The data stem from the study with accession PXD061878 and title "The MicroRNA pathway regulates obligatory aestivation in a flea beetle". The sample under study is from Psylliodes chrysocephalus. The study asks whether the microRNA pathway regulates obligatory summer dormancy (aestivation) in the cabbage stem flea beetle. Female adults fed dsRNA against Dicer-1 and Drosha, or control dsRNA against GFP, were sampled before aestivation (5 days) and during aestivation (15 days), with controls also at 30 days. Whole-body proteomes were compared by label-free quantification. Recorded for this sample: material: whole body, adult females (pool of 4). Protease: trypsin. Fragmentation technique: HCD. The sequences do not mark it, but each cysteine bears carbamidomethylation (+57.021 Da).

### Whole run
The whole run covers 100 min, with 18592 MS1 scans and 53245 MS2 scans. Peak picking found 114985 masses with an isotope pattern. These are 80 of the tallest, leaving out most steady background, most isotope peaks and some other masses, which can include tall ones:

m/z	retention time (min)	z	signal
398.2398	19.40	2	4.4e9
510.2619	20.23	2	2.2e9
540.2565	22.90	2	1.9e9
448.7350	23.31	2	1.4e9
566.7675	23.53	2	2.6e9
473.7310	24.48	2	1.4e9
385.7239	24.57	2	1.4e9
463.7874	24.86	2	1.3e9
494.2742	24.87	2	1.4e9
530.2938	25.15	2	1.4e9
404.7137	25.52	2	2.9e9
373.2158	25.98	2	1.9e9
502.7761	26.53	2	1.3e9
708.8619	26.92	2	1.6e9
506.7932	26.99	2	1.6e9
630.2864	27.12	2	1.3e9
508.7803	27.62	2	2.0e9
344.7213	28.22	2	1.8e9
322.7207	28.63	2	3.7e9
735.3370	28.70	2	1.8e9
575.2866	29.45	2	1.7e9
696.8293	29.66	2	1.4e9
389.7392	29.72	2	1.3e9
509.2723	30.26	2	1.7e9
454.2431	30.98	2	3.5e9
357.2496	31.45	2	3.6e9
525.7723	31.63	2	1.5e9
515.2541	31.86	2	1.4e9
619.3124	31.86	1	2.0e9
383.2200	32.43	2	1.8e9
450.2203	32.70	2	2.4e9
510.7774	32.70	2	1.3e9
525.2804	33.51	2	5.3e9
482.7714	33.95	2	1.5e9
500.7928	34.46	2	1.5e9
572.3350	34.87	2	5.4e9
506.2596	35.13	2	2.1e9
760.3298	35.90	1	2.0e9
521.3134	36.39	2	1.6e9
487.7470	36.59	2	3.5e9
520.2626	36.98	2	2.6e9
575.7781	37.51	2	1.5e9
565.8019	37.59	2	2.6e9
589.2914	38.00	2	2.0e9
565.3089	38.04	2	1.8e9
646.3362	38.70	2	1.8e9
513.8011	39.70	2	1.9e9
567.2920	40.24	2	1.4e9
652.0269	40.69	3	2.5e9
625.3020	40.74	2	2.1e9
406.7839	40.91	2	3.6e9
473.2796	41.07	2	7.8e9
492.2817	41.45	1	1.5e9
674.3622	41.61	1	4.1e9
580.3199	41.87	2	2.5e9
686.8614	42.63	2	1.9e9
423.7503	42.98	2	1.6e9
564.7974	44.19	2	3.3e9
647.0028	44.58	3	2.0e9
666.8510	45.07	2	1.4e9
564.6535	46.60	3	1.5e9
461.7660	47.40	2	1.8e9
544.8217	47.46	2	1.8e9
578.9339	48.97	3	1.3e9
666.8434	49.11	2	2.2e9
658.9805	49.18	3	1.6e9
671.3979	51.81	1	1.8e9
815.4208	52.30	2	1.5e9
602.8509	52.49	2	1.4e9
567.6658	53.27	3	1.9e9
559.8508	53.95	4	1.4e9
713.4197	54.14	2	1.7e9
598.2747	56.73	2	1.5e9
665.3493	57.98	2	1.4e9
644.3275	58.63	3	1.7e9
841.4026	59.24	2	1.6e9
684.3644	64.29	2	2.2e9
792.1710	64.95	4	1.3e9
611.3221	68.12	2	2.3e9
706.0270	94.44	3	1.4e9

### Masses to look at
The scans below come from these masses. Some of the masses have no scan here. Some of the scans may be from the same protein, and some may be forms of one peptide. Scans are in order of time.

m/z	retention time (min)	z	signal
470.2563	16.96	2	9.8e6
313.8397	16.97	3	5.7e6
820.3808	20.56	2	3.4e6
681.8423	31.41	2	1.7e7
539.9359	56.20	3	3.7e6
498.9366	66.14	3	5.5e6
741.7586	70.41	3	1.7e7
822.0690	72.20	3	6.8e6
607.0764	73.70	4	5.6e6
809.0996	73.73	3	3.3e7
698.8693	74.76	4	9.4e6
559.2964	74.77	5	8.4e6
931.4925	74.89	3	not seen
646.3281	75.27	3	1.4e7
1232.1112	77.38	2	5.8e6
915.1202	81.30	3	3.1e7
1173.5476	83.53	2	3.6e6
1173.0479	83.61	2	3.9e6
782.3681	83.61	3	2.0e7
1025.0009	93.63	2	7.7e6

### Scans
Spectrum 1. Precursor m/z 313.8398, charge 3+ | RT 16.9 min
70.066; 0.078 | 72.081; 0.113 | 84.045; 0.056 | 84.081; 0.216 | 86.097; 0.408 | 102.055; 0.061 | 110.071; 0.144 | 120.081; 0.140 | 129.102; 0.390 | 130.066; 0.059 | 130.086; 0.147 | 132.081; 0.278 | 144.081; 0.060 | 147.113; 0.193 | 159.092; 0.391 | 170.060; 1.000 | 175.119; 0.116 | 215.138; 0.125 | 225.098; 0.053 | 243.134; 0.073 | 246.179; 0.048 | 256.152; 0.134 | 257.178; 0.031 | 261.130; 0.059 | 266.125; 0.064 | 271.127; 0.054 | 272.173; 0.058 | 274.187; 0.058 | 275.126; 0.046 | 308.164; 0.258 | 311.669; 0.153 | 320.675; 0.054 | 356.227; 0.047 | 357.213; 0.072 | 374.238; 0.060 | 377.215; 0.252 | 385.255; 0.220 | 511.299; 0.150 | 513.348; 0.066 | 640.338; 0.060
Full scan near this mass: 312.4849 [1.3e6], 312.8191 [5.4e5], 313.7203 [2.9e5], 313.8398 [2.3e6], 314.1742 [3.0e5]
Fragment matches:
147.113	y1 +K
246.179	y2 +V
374.238	y3 +Q
511.299	y4 +H
256.152	y4²⁺
640.338	y5 +E
320.675	y5²⁺
377.215	y6²⁺ +L
129.102	y1-H2O
130.086	y1-NH3
356.227	y3-H2O
357.213	y3-NH3
311.669	y5-H2O²⁺
272.173	a2
308.164	precursor-NH3³⁺
215.138	int. LE-CO
243.134	int. LE
266.125	int. HQ
72.081	imm. V
84.045	imm. E-H2O
84.081	imm. K-NH3
86.097	imm. L/I
102.055	imm. E
110.071	imm. H
159.092	imm. W
What it could be:
* WLEHQVK: very strong, 99%
Protein: Thioredoxin domain-containing protein (PSYICH_LOCUS13822, A0A9P0DBS1)

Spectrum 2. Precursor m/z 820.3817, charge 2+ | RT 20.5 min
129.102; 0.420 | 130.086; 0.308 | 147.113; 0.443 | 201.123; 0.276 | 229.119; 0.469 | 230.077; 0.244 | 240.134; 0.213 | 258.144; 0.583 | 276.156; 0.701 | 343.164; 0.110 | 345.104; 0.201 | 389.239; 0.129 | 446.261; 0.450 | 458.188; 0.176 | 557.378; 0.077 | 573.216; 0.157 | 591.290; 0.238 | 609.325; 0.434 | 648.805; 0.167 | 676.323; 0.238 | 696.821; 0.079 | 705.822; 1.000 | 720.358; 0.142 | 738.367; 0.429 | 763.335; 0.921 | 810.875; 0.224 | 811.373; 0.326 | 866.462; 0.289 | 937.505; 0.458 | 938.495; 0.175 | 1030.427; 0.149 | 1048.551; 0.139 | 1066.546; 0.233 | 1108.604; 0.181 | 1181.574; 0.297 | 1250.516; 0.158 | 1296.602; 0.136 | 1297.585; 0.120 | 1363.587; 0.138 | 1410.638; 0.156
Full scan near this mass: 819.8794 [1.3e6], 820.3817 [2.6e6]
Fragment matches:
147.113	y1 +K
276.156	y2 +E
389.239	y3 +I
446.261	y4 +G
609.325	y5 +Y
738.367	y6 +E
866.462	y7 +K
937.505	y8 +A
1066.546	y9 +E
1181.574	y10 +D
591.290	y10²⁺
1296.602	y11 +D
648.805	y11²⁺
1410.638	y12 +N
705.822	y12²⁺
763.335	y13²⁺ +D
229.119	b2 +ID
343.164	b3 +N
458.188	b4 +D
573.216	b5 +D
1030.427	b9
1250.516	b11 +YG
129.102	y1-H2O
130.086	y1-NH3
258.144	y2-H2O
720.358	y6-H2O
696.821	y12-H2O²⁺
201.123	a2
810.875	precursor-H2O²⁺
811.373	precursor-NH3²⁺
230.077	int. DN
345.104	int. DND
What it could be:
* IDNDDEAKEYGIEK selected as M+1: very strong, 99%
Protein: Thioredoxin domain-containing protein (PSYICH_LOCUS13822, A0A9P0DBS1)

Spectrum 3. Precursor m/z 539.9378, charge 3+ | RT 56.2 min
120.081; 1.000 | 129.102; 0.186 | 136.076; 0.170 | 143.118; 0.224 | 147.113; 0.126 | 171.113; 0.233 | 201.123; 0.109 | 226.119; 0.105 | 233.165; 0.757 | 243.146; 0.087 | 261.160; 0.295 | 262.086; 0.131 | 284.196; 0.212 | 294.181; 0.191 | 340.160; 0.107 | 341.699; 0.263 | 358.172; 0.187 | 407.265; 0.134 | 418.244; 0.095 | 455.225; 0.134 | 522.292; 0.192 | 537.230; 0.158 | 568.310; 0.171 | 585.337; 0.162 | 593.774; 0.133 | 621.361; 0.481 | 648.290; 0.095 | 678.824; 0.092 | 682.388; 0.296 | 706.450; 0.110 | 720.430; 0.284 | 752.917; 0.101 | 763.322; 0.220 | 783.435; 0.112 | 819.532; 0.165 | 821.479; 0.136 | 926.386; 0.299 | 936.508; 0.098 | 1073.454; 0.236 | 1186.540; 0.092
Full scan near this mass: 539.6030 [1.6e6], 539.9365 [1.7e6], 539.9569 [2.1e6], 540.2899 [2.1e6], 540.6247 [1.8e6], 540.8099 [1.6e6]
Fragment matches:
147.113	y1 +K
418.244	y3 +DR
648.290	y5 +DD
763.322	y6 +D
926.386	y7 +Y
1073.454	y8 +F
537.230	y8²⁺
1186.540	y9 +L
593.774	y9²⁺
678.824	y11²⁺ +AV
261.160	b2 +FL
129.102	y1-H2O
233.165	a2
143.118	int. AV-CO
171.113	int. AV
284.196	int. LAV
120.081	imm. F
136.076	imm. Y
What it could be:
* FLAVLFYDDDDRK selected as M+1: very strong, 99%
Protein: Thioredoxin domain-containing protein (PSYICH_LOCUS13822, A0A9P0DBS1)

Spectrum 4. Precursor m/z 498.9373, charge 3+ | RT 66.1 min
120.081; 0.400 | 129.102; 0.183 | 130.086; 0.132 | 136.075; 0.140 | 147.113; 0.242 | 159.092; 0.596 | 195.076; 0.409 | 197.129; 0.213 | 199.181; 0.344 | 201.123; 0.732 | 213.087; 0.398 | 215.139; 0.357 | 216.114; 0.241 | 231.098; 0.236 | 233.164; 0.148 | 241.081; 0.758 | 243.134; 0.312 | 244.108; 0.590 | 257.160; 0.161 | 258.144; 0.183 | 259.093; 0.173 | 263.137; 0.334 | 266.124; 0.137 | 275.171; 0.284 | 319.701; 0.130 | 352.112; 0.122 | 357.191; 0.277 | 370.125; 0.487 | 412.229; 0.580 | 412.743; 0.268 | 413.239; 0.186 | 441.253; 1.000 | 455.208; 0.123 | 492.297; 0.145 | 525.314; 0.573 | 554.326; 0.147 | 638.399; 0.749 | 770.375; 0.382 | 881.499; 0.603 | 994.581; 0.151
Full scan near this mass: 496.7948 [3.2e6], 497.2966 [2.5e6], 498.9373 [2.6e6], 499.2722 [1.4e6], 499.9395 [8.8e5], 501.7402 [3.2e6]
Fragment matches:
147.113	y1 +K
275.171	y2 +Q
412.229	y3 +H
525.314	y4 +L
638.399	y5 +L
319.701	y5²⁺
412.743	y6²⁺ +W
881.499	y7 +G
441.253	y7²⁺
994.581	y8 +L
259.093	b2 +EE
129.102	y1-H2O
130.086	y1-NH3
257.160	y2-H2O
258.144	y2-NH3
241.081	b2-H2O
370.125	b3-H2O
231.098	a2
215.139	int. EL-CO
216.114	int. GW-CO
243.134	int. EL
244.108	int. GW
266.124	int. HQ
357.191	int. LGW
413.239	int. ELLG
159.092	imm. W
What it could be:
* EEELLGWLLHQK: very strong, 99%
Protein: Thioredoxin domain-containing protein (PSYICH_LOCUS13822, A0A9P0DBS1)

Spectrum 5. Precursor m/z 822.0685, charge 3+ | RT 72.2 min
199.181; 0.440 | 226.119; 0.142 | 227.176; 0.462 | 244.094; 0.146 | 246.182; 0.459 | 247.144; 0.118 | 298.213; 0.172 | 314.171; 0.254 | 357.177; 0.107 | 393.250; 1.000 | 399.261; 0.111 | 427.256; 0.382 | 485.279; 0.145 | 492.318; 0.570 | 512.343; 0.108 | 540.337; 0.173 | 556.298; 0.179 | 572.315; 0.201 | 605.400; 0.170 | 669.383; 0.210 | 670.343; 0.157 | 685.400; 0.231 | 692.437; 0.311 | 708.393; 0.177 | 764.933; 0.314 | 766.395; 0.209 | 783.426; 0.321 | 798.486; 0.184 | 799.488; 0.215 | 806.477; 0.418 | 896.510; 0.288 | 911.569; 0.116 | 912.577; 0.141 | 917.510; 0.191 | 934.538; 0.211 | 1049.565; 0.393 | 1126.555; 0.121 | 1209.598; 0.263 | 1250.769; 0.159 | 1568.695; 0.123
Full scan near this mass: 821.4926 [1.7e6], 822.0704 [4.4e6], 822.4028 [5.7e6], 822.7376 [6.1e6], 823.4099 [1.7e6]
Fragment matches:
246.182	y2 +VK
393.250	y3 +F
492.318	y4 +V
605.400	y5 +I
692.437	y6 +S
806.477	y7 +N
934.538	y8 +Q
1049.565	y9 +D
1209.598	y10 +C
1568.695	y13 +DDE
227.176	b2 +IL
298.213	b3 +A
427.256	b4 +E
540.337	b5 +L
669.383	b6 +E
783.426	b7 +N
896.510	b8 +I
1126.555	b10 +DD
917.510	y8-NH3
766.395	b7-NH3
199.181	a2
399.261	a4
512.343	a5
244.094	int. EN
247.144	int. VF
314.171	int. LAE
357.177	int. LEN
What it could be:
* ILAELENIDDECDQNSIVFVK: very strong, 99%
Protein: Thioredoxin domain-containing protein (PSYICH_LOCUS13822, A0A9P0DBS1)

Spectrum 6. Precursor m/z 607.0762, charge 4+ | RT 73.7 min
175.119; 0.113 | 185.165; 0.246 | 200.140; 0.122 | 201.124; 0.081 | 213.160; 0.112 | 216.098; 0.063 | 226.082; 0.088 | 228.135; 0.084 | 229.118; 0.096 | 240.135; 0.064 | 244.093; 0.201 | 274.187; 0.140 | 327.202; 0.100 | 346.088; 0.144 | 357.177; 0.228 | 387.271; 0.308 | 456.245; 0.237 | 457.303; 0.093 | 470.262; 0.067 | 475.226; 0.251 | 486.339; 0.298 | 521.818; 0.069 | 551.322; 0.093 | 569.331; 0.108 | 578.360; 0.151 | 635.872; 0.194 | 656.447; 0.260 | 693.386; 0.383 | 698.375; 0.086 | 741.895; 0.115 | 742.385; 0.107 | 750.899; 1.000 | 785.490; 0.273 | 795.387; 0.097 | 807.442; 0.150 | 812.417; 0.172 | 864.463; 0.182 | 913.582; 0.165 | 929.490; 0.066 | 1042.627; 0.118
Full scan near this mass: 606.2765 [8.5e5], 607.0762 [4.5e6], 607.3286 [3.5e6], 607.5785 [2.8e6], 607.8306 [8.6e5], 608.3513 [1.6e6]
Fragment matches:
175.119	y1 +R
274.187	y2 +V
387.271	y3 +I
486.339	y4 +V
656.447	y6 +GI
785.490	y7 +E
913.582	y8 +K
1042.627	y9 +E
521.818	y9²⁺
578.360	y10²⁺ +L
635.872	y11²⁺ +D
693.386	y12²⁺ +D
750.899	y13²⁺ +D
807.442	y14²⁺ +I
864.463	y15²⁺ +N
213.160	b2 +VL
327.202	b3 +N
456.245	b4 +E
569.331	b5 +L
698.375	b6 +E
812.417	b7 +N
741.895	y13-H2O²⁺
742.385	y13-NH3²⁺
551.322	b5-H2O
795.387	b7-NH3
185.165	a2
200.140	int. LN-CO
201.124	int. ID-CO
216.098	int. NE-CO
226.082	int. NE-H2O
228.135	int. LN
229.118	int. ID
244.093	int. NE
346.088	int. DDD
357.177	int. LNE
470.262	int. LNEL
What it could be:
* VLNELENIDDDLEKEGIVIVR: very strong, 99%
Protein: Thioredoxin domain-containing protein (PSYICH_LOCUS13822, A0A9P0DBS1)

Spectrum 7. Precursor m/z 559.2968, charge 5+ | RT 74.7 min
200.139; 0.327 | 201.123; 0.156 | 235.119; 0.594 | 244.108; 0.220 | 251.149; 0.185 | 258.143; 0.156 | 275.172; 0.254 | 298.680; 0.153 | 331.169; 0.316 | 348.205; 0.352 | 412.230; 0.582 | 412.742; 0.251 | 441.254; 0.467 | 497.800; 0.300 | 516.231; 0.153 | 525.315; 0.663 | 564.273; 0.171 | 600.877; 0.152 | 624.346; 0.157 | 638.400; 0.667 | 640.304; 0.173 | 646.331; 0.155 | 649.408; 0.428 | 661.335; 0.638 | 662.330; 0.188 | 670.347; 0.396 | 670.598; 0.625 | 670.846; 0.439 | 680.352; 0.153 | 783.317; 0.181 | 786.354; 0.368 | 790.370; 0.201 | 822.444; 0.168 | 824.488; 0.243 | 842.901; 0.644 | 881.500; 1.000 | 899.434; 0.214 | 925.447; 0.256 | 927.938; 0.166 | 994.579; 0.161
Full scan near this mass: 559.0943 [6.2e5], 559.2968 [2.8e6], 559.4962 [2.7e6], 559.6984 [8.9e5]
Fragment matches:
275.172	y2 +QK
412.230	y3 +H
525.315	y4 +L
638.400	y5 +L
824.488	y6 +W
412.742	y6²⁺
881.500	y7 +G
441.254	y7²⁺
994.579	y8 +L
497.800	y8²⁺
680.352	y17³⁺
348.205	b3 +IPH
624.346	b5 +LY
925.447	b8 +EGD
842.901	b14²⁺
899.434	b15²⁺ +L
258.143	y2-NH3
235.119	int. PH
244.108	int. GW
251.149	int. HL
516.231	int. KEEE
What it could be:
* IPHLYEGDLMKEEELLGWLLHQK selected as M+1: very strong, 99%
Protein: Thioredoxin domain-containing protein (PSYICH_LOCUS13822, A0A9P0DBS1)

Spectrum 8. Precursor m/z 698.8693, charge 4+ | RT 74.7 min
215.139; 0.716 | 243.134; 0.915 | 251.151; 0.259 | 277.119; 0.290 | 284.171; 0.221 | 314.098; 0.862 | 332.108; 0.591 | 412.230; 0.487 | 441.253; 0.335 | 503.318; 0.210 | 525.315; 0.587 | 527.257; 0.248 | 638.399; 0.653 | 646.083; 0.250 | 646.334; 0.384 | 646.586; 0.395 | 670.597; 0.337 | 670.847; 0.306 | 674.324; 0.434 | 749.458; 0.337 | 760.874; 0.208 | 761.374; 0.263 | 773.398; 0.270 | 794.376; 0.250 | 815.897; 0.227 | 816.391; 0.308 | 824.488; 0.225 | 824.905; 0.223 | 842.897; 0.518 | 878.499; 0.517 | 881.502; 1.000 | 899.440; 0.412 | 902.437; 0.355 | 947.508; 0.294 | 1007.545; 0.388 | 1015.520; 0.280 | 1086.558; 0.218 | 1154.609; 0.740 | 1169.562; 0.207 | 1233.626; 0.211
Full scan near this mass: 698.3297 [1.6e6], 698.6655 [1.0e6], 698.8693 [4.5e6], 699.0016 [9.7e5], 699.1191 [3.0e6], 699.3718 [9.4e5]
Fragment matches:
412.230	y3 +HQK
525.315	y4 +L
638.399	y5 +L
881.502	y7 +GW
441.253	y7²⁺
646.083	y21⁴⁺
1169.562	b10
842.897	b14²⁺
899.440	b15²⁺ +L
646.334	y21⁴⁺ isotope
646.586	y21⁴⁺ 2nd isotope
What it could be:
* IPHLYEGDLMKEEELLGWLLHQK selected as M+1: strong, 90%
Protein: Thioredoxin domain-containing protein (PSYICH_LOCUS13822, A0A9P0DBS1)

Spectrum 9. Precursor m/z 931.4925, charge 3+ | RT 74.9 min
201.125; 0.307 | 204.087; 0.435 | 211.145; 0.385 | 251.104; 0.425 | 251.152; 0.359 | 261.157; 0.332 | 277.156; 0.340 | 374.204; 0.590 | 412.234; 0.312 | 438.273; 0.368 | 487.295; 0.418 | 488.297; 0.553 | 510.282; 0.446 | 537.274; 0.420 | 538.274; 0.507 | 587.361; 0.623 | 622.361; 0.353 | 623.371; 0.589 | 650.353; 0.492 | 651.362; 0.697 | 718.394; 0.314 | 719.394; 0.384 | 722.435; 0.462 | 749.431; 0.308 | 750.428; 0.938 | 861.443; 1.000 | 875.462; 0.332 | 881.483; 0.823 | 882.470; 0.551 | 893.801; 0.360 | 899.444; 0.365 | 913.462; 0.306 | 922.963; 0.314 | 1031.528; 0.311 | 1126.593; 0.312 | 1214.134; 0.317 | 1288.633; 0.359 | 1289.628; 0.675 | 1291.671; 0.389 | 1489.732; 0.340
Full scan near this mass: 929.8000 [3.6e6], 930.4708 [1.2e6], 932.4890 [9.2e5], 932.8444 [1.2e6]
Fragment matches: none made
What it could be: none found

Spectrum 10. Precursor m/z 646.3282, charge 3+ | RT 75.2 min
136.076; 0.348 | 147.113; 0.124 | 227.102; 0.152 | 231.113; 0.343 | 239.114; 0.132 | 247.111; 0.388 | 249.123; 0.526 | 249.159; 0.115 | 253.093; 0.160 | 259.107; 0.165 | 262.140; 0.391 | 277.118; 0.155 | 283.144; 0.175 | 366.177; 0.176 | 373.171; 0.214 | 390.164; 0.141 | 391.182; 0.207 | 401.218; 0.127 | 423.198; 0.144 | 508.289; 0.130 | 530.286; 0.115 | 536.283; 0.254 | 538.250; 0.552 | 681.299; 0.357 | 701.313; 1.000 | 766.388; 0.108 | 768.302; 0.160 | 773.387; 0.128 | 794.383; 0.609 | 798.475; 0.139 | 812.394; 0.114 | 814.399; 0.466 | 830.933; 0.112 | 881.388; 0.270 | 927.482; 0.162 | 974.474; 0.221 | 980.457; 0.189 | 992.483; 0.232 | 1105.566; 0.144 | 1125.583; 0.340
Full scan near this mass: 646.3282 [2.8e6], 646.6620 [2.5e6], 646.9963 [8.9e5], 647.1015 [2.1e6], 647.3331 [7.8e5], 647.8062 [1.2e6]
Fragment matches:
147.113	y1 +K
262.140	y2 +D
391.182	y3 +E
538.250	y4 +F
701.313	y5 +Y
814.399	y6 +I
927.482	y7 +L
1125.583	y9 +PT
830.933	y14²⁺
277.118	b2 +EF
812.394	b7
373.171	y3-H2O
259.107	b2-H2O
681.299	b6-H2O
794.383	b7-H2O
992.483	b9-H2O
1105.566	b10-H2O
249.123	a2
253.093	int. DH
366.177	int. IDH
423.198	int. GIDH
136.076	imm. Y
What it could be:
* EFGIDHLPTLIYFEDK: very strong, 99%
Protein: Thioredoxin domain-containing protein (PSYICH_LOCUS13822, A0A9P0DBS1)

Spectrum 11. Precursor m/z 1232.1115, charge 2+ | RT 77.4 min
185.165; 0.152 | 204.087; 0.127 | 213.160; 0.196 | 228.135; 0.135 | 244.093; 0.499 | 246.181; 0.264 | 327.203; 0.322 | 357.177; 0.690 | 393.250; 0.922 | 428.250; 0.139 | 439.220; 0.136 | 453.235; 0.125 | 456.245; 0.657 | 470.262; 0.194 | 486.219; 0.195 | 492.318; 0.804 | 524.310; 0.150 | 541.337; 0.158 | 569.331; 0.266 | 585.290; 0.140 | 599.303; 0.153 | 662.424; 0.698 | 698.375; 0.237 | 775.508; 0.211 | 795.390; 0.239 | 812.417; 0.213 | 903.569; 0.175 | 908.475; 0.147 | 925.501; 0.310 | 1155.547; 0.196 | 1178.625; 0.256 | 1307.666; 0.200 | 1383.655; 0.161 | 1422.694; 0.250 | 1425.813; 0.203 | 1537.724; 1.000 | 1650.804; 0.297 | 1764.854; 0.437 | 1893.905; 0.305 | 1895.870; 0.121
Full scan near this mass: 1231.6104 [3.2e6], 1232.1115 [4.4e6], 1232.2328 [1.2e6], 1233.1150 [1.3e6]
Fragment matches:
246.181	y2 +VK
393.250	y3 +F
492.318	y4 +V
662.424	y6 +GI
775.508	y7 +L
903.569	y8 +Q
1178.625	y10 +CD
1307.666	y11 +E
1422.694	y12 +D
1537.724	y13 +D
1650.804	y14 +I
1764.854	y15 +N
1893.905	y16 +E
213.160	b2 +VL
327.203	b3 +N
456.245	b4 +E
569.331	b5 +L
698.375	b6 +E
812.417	b7 +N
925.501	b8 +I
1155.547	b10 +DD
439.220	b4-NH3
795.390	b7-NH3
908.475	b8-NH3
185.165	a2
428.250	a4
541.337	a5
228.135	int. LN
244.093	int. NE
357.177	int. LNE
470.262	int. LNEL
486.219	int. NELE
What it could be:
* VLNELENIDDECDQLGIVFVK selected as M+1: very strong, 99%
Protein: Thioredoxin domain-containing protein (PSYICH_LOCUS13822, A0A9P0DBS1)

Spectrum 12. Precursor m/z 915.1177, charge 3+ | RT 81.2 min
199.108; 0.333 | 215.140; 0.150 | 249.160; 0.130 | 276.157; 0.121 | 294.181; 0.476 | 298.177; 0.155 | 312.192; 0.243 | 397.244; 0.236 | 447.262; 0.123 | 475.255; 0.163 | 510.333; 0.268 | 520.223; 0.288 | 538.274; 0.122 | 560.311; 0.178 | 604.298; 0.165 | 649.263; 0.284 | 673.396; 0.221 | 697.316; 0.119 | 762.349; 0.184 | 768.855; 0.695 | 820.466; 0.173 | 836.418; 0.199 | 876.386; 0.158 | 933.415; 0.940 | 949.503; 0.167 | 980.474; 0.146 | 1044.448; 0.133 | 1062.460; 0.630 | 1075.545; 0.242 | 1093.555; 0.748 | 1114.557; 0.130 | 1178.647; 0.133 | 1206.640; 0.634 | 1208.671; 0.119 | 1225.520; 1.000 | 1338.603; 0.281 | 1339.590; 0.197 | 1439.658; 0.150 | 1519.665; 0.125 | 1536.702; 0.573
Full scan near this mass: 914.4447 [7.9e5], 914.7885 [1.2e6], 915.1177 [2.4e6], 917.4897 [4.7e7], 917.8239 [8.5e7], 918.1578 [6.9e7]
Fragment matches:
276.157	y2 +EK
520.223	y4 +DE
649.263	y5 +E
762.349	y6 +L
876.386	y7 +N
933.415	y8 +G
1062.460	y9 +E
1225.520	y10 +Y
1338.603	y11 +L
1439.658	y12 +T
1536.702	y13 +P
768.855	y13²⁺
298.177	b3 +IPS
510.333	b5 +LV
673.396	b6 +Y
820.466	b7 +F
949.503	b8 +E
1093.555	b10 +SG
1206.640	b11 +I
1044.448	y9-H2O
1519.665	y13-NH3
1075.545	b10-H2O
1178.647	a11
199.108	int. PT
215.140	int. TL
294.181	int. IPT-H2O
312.192	int. IPT
397.244	int. PSLV
475.255	int. PTLY
560.311	int. PSLVY
604.298	int. PTLYE
What it could be:
* IPSLVYFESGIPTLYEGNLEDEEK selected as M+1: very strong, 98%
Protein: Thioredoxin domain-containing protein (PSYICH_LOCUS13822, A0A9P0DBS1)

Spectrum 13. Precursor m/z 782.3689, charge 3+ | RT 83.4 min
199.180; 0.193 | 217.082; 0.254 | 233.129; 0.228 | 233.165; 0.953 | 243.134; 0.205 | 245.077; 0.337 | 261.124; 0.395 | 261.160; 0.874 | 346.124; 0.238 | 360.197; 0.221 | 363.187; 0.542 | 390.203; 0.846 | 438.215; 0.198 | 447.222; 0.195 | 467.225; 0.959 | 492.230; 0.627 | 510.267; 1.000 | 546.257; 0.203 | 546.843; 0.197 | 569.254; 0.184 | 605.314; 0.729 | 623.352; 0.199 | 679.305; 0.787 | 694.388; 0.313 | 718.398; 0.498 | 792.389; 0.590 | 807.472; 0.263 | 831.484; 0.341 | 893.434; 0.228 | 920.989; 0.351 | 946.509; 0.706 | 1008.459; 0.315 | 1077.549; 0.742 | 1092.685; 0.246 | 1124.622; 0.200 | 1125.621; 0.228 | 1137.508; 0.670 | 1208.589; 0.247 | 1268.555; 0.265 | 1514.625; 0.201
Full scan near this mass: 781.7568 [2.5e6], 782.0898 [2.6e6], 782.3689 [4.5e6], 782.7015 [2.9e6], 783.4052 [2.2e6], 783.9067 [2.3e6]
Fragment matches:
363.187	y3 +SEK
492.230	y4 +E
605.314	y5 +I
718.398	y6 +L
831.484	y7 +L
946.509	y8 +D
1077.549	y9 +M
1208.589	y10 +M
467.225	b4
679.305	b6 +PD
792.389	b7 +I
893.434	b8 +T
447.222	b8²⁺
1008.459	b9 +D
1137.508	b10 +E
569.254	b10²⁺
1268.555	b11 +M
1514.625	b13 +MD
438.215	b8-H2O²⁺
217.082	int. SE
243.134	int. EI
245.077	int. DE
346.124	int. TDE
What it could be:
* HSEIPDITDEMMDLLIESEK: very strong, 99%
Protein: Thioredoxin domain-containing protein (PSYICH_LOCUS13822, A0A9P0DBS1)
Likely also present: FLELPYVADGLSMVIALPHEK (3+, m/z 781.42): b2 261.160, b3 390.203, y4 510.267, y5 623.352, y6 694.388, y7 807.472

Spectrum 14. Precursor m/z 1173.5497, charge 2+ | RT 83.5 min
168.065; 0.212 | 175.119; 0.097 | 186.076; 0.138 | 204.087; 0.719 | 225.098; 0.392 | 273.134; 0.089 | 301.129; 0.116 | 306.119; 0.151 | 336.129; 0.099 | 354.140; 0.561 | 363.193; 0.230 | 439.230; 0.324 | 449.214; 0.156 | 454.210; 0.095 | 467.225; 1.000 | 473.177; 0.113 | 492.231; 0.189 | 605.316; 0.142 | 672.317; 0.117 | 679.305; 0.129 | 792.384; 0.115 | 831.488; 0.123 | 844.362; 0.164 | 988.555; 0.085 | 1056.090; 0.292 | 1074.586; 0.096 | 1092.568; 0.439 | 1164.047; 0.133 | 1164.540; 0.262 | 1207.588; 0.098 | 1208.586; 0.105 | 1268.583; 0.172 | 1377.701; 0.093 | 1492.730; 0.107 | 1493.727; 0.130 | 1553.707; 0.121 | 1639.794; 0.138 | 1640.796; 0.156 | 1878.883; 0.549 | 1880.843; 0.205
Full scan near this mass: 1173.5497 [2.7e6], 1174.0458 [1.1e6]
Fragment matches:
363.193	y3 +SEK
492.231	y4 +E
605.316	y5 +I
831.488	y7 +LL
1208.586	y10 +MMD
1553.707	y13 +TDE
1878.883	y16 +PDI
225.098	b2 +HS
354.140	b3 +E
467.225	b4 +I
679.305	b6 +PD
792.384	b7 +I
336.129	b3-H2O
449.214	b4-H2O
439.230	a4
1164.047	precursor-H2O²⁺
1164.540	precursor-NH3²⁺
What it could be:
* HSEIPDITDEMMDLLIESEK selected as M+1: very strong, 99%
Protein: Thioredoxin domain-containing protein (PSYICH_LOCUS13822, A0A9P0DBS1)

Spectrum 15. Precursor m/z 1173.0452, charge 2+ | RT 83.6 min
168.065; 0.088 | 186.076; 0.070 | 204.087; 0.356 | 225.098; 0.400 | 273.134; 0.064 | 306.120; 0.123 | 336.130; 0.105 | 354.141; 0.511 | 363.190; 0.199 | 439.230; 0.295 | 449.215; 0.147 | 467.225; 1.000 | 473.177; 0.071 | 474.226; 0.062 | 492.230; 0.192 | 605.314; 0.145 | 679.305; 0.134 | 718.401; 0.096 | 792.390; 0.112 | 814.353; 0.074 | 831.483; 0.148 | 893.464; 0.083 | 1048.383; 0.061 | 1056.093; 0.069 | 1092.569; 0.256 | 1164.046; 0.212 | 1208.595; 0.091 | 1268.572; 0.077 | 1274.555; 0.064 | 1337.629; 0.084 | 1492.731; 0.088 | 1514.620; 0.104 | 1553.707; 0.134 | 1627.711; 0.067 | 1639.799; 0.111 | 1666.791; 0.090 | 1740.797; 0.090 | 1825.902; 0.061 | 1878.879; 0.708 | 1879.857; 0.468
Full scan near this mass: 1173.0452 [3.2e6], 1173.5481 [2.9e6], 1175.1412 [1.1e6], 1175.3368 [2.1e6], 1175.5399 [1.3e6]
Same neutral mass as scan 13, at another charge and at about the same time. Recurring here: scan 13's b7, b13, y3, y4, y5, y6, y7 and y10.
Fragment matches:
363.190	y3 +SEK
492.230	y4 +E
605.314	y5 +I
718.401	y6 +L
831.483	y7 +L
1208.595	y10 +MMD
1337.629	y11 +E
1553.707	y13 +TD
1666.791	y14 +I
1878.879	y16 +PD
225.098	b2 +HS
354.141	b3 +E
467.225	b4 +I
679.305	b6 +PD
792.390	b7 +I
1514.620	b13
1627.711	b14 +L
814.353	b14²⁺
1740.797	b15 +L
336.130	b3-H2O
449.215	b4-H2O
439.230	a4
1164.046	precursor-H2O²⁺
What it could be:
* HSEIPDITDEMMDLLIESEK: very strong, 99%
Protein: Thioredoxin domain-containing protein (PSYICH_LOCUS13822, A0A9P0DBS1)

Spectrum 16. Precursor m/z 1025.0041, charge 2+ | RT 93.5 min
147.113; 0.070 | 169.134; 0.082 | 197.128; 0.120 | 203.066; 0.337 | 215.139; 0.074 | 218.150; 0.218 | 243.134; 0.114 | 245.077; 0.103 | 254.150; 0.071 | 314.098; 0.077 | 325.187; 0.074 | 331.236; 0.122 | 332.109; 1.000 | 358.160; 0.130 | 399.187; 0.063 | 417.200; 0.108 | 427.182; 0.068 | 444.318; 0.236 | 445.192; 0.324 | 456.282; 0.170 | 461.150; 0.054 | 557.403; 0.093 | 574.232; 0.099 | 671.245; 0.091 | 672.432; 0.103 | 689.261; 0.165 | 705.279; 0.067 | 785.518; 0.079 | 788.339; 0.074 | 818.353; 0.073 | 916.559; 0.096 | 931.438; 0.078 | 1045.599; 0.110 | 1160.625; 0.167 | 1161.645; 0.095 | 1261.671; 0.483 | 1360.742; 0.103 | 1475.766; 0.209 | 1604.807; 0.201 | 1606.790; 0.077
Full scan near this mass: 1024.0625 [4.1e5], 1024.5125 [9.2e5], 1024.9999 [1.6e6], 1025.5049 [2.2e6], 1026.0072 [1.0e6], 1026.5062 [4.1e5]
Fragment matches:
147.113	y1 +K
218.150	y2 +A
331.236	y3 +I
444.318	y4 +L
557.403	y5 +I
672.432	y6 +D
785.518	y7 +L
916.559	y8 +M
1045.599	y9 +E
1160.625	y10 +D
1261.671	y11 +T
1360.742	y12 +V
1475.766	y13 +D
1604.807	y14 +E
203.066	b2 +SD
332.109	b3 +E
445.192	b4 +I
574.232	b5 +E
689.261	b6 +D
788.339	b7 +V
314.098	b3-H2O
427.182	b4-H2O
671.245	b6-H2O
417.200	a4
215.139	int. EI-CO
243.134	int. EI
245.077	int. DE
358.160	int. DEI
What it could be:
* SDEIEDVTDEMLDILIAK: very strong, 99%
Protein: Thioredoxin domain-containing protein (PSYICH_LOCUS13822, A0A9P0DBS1)

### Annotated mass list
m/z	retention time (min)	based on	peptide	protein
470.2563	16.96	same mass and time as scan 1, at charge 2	WLEHQVK	Thioredoxin domain-containing protein (A0A9P0DBS1)
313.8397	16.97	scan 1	WLEHQVK	Thioredoxin domain-containing protein (A0A9P0DBS1)
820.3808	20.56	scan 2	IDNDDEAKEYGIEK selected as M+1	Thioredoxin domain-containing protein (A0A9P0DBS1)
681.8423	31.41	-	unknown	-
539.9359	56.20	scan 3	FLAVLFYDDDDRK selected as M+1	Thioredoxin domain-containing protein (A0A9P0DBS1)
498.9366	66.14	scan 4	EEELLGWLLHQK	Thioredoxin domain-containing protein (A0A9P0DBS1)
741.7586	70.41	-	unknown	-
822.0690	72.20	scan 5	ILAELENIDDECDQNSIVFVK	Thioredoxin domain-containing protein (A0A9P0DBS1)
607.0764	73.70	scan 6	VLNELENIDDDLEKEGIVIVR	Thioredoxin domain-containing protein (A0A9P0DBS1)
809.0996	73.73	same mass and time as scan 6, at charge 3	VLNELENIDDDLEKEGIVIVR	Thioredoxin domain-containing protein (A0A9P0DBS1)
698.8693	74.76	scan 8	IPHLYEGDLMKEEELLGWLLHQK selected as M+1	Thioredoxin domain-containing protein (A0A9P0DBS1)
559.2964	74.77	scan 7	IPHLYEGDLMKEEELLGWLLHQK selected as M+1	Thioredoxin domain-containing protein (A0A9P0DBS1)
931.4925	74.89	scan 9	unknown	-
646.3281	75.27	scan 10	EFGIDHLPTLIYFEDK	Thioredoxin domain-containing protein (A0A9P0DBS1)
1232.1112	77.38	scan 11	VLNELENIDDECDQLGIVFVK selected as M+1	Thioredoxin domain-containing protein (A0A9P0DBS1)
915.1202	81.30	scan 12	IPSLVYFESGIPTLYEGNLEDEEK selected as M+1	Thioredoxin domain-containing protein (A0A9P0DBS1)
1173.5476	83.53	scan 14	HSEIPDITDEMMDLLIESEK selected as M+1	Thioredoxin domain-containing protein (A0A9P0DBS1)
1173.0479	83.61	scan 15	HSEIPDITDEMMDLLIESEK	Thioredoxin domain-containing protein (A0A9P0DBS1)
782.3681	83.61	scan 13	HSEIPDITDEMMDLLIESEK	Thioredoxin domain-containing protein (A0A9P0DBS1)
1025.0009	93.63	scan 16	SDEIEDVTDEMLDILIAK	Thioredoxin domain-containing protein (A0A9P0DBS1)

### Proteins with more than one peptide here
- Scans 1, 2, 3, 4, 5, 6, 7, 8, 10, 11, 12, 13, 14, 15 and 16: 12 peptides of Thioredoxin domain-containing protein (PSYICH_LOCUS13822, A0A9P0DBS1). These scans cover residues 378-390, 394-452, 456-480, 499-519, 544-566, 568-587, 604-624 and 633-648 of its 1681 residues.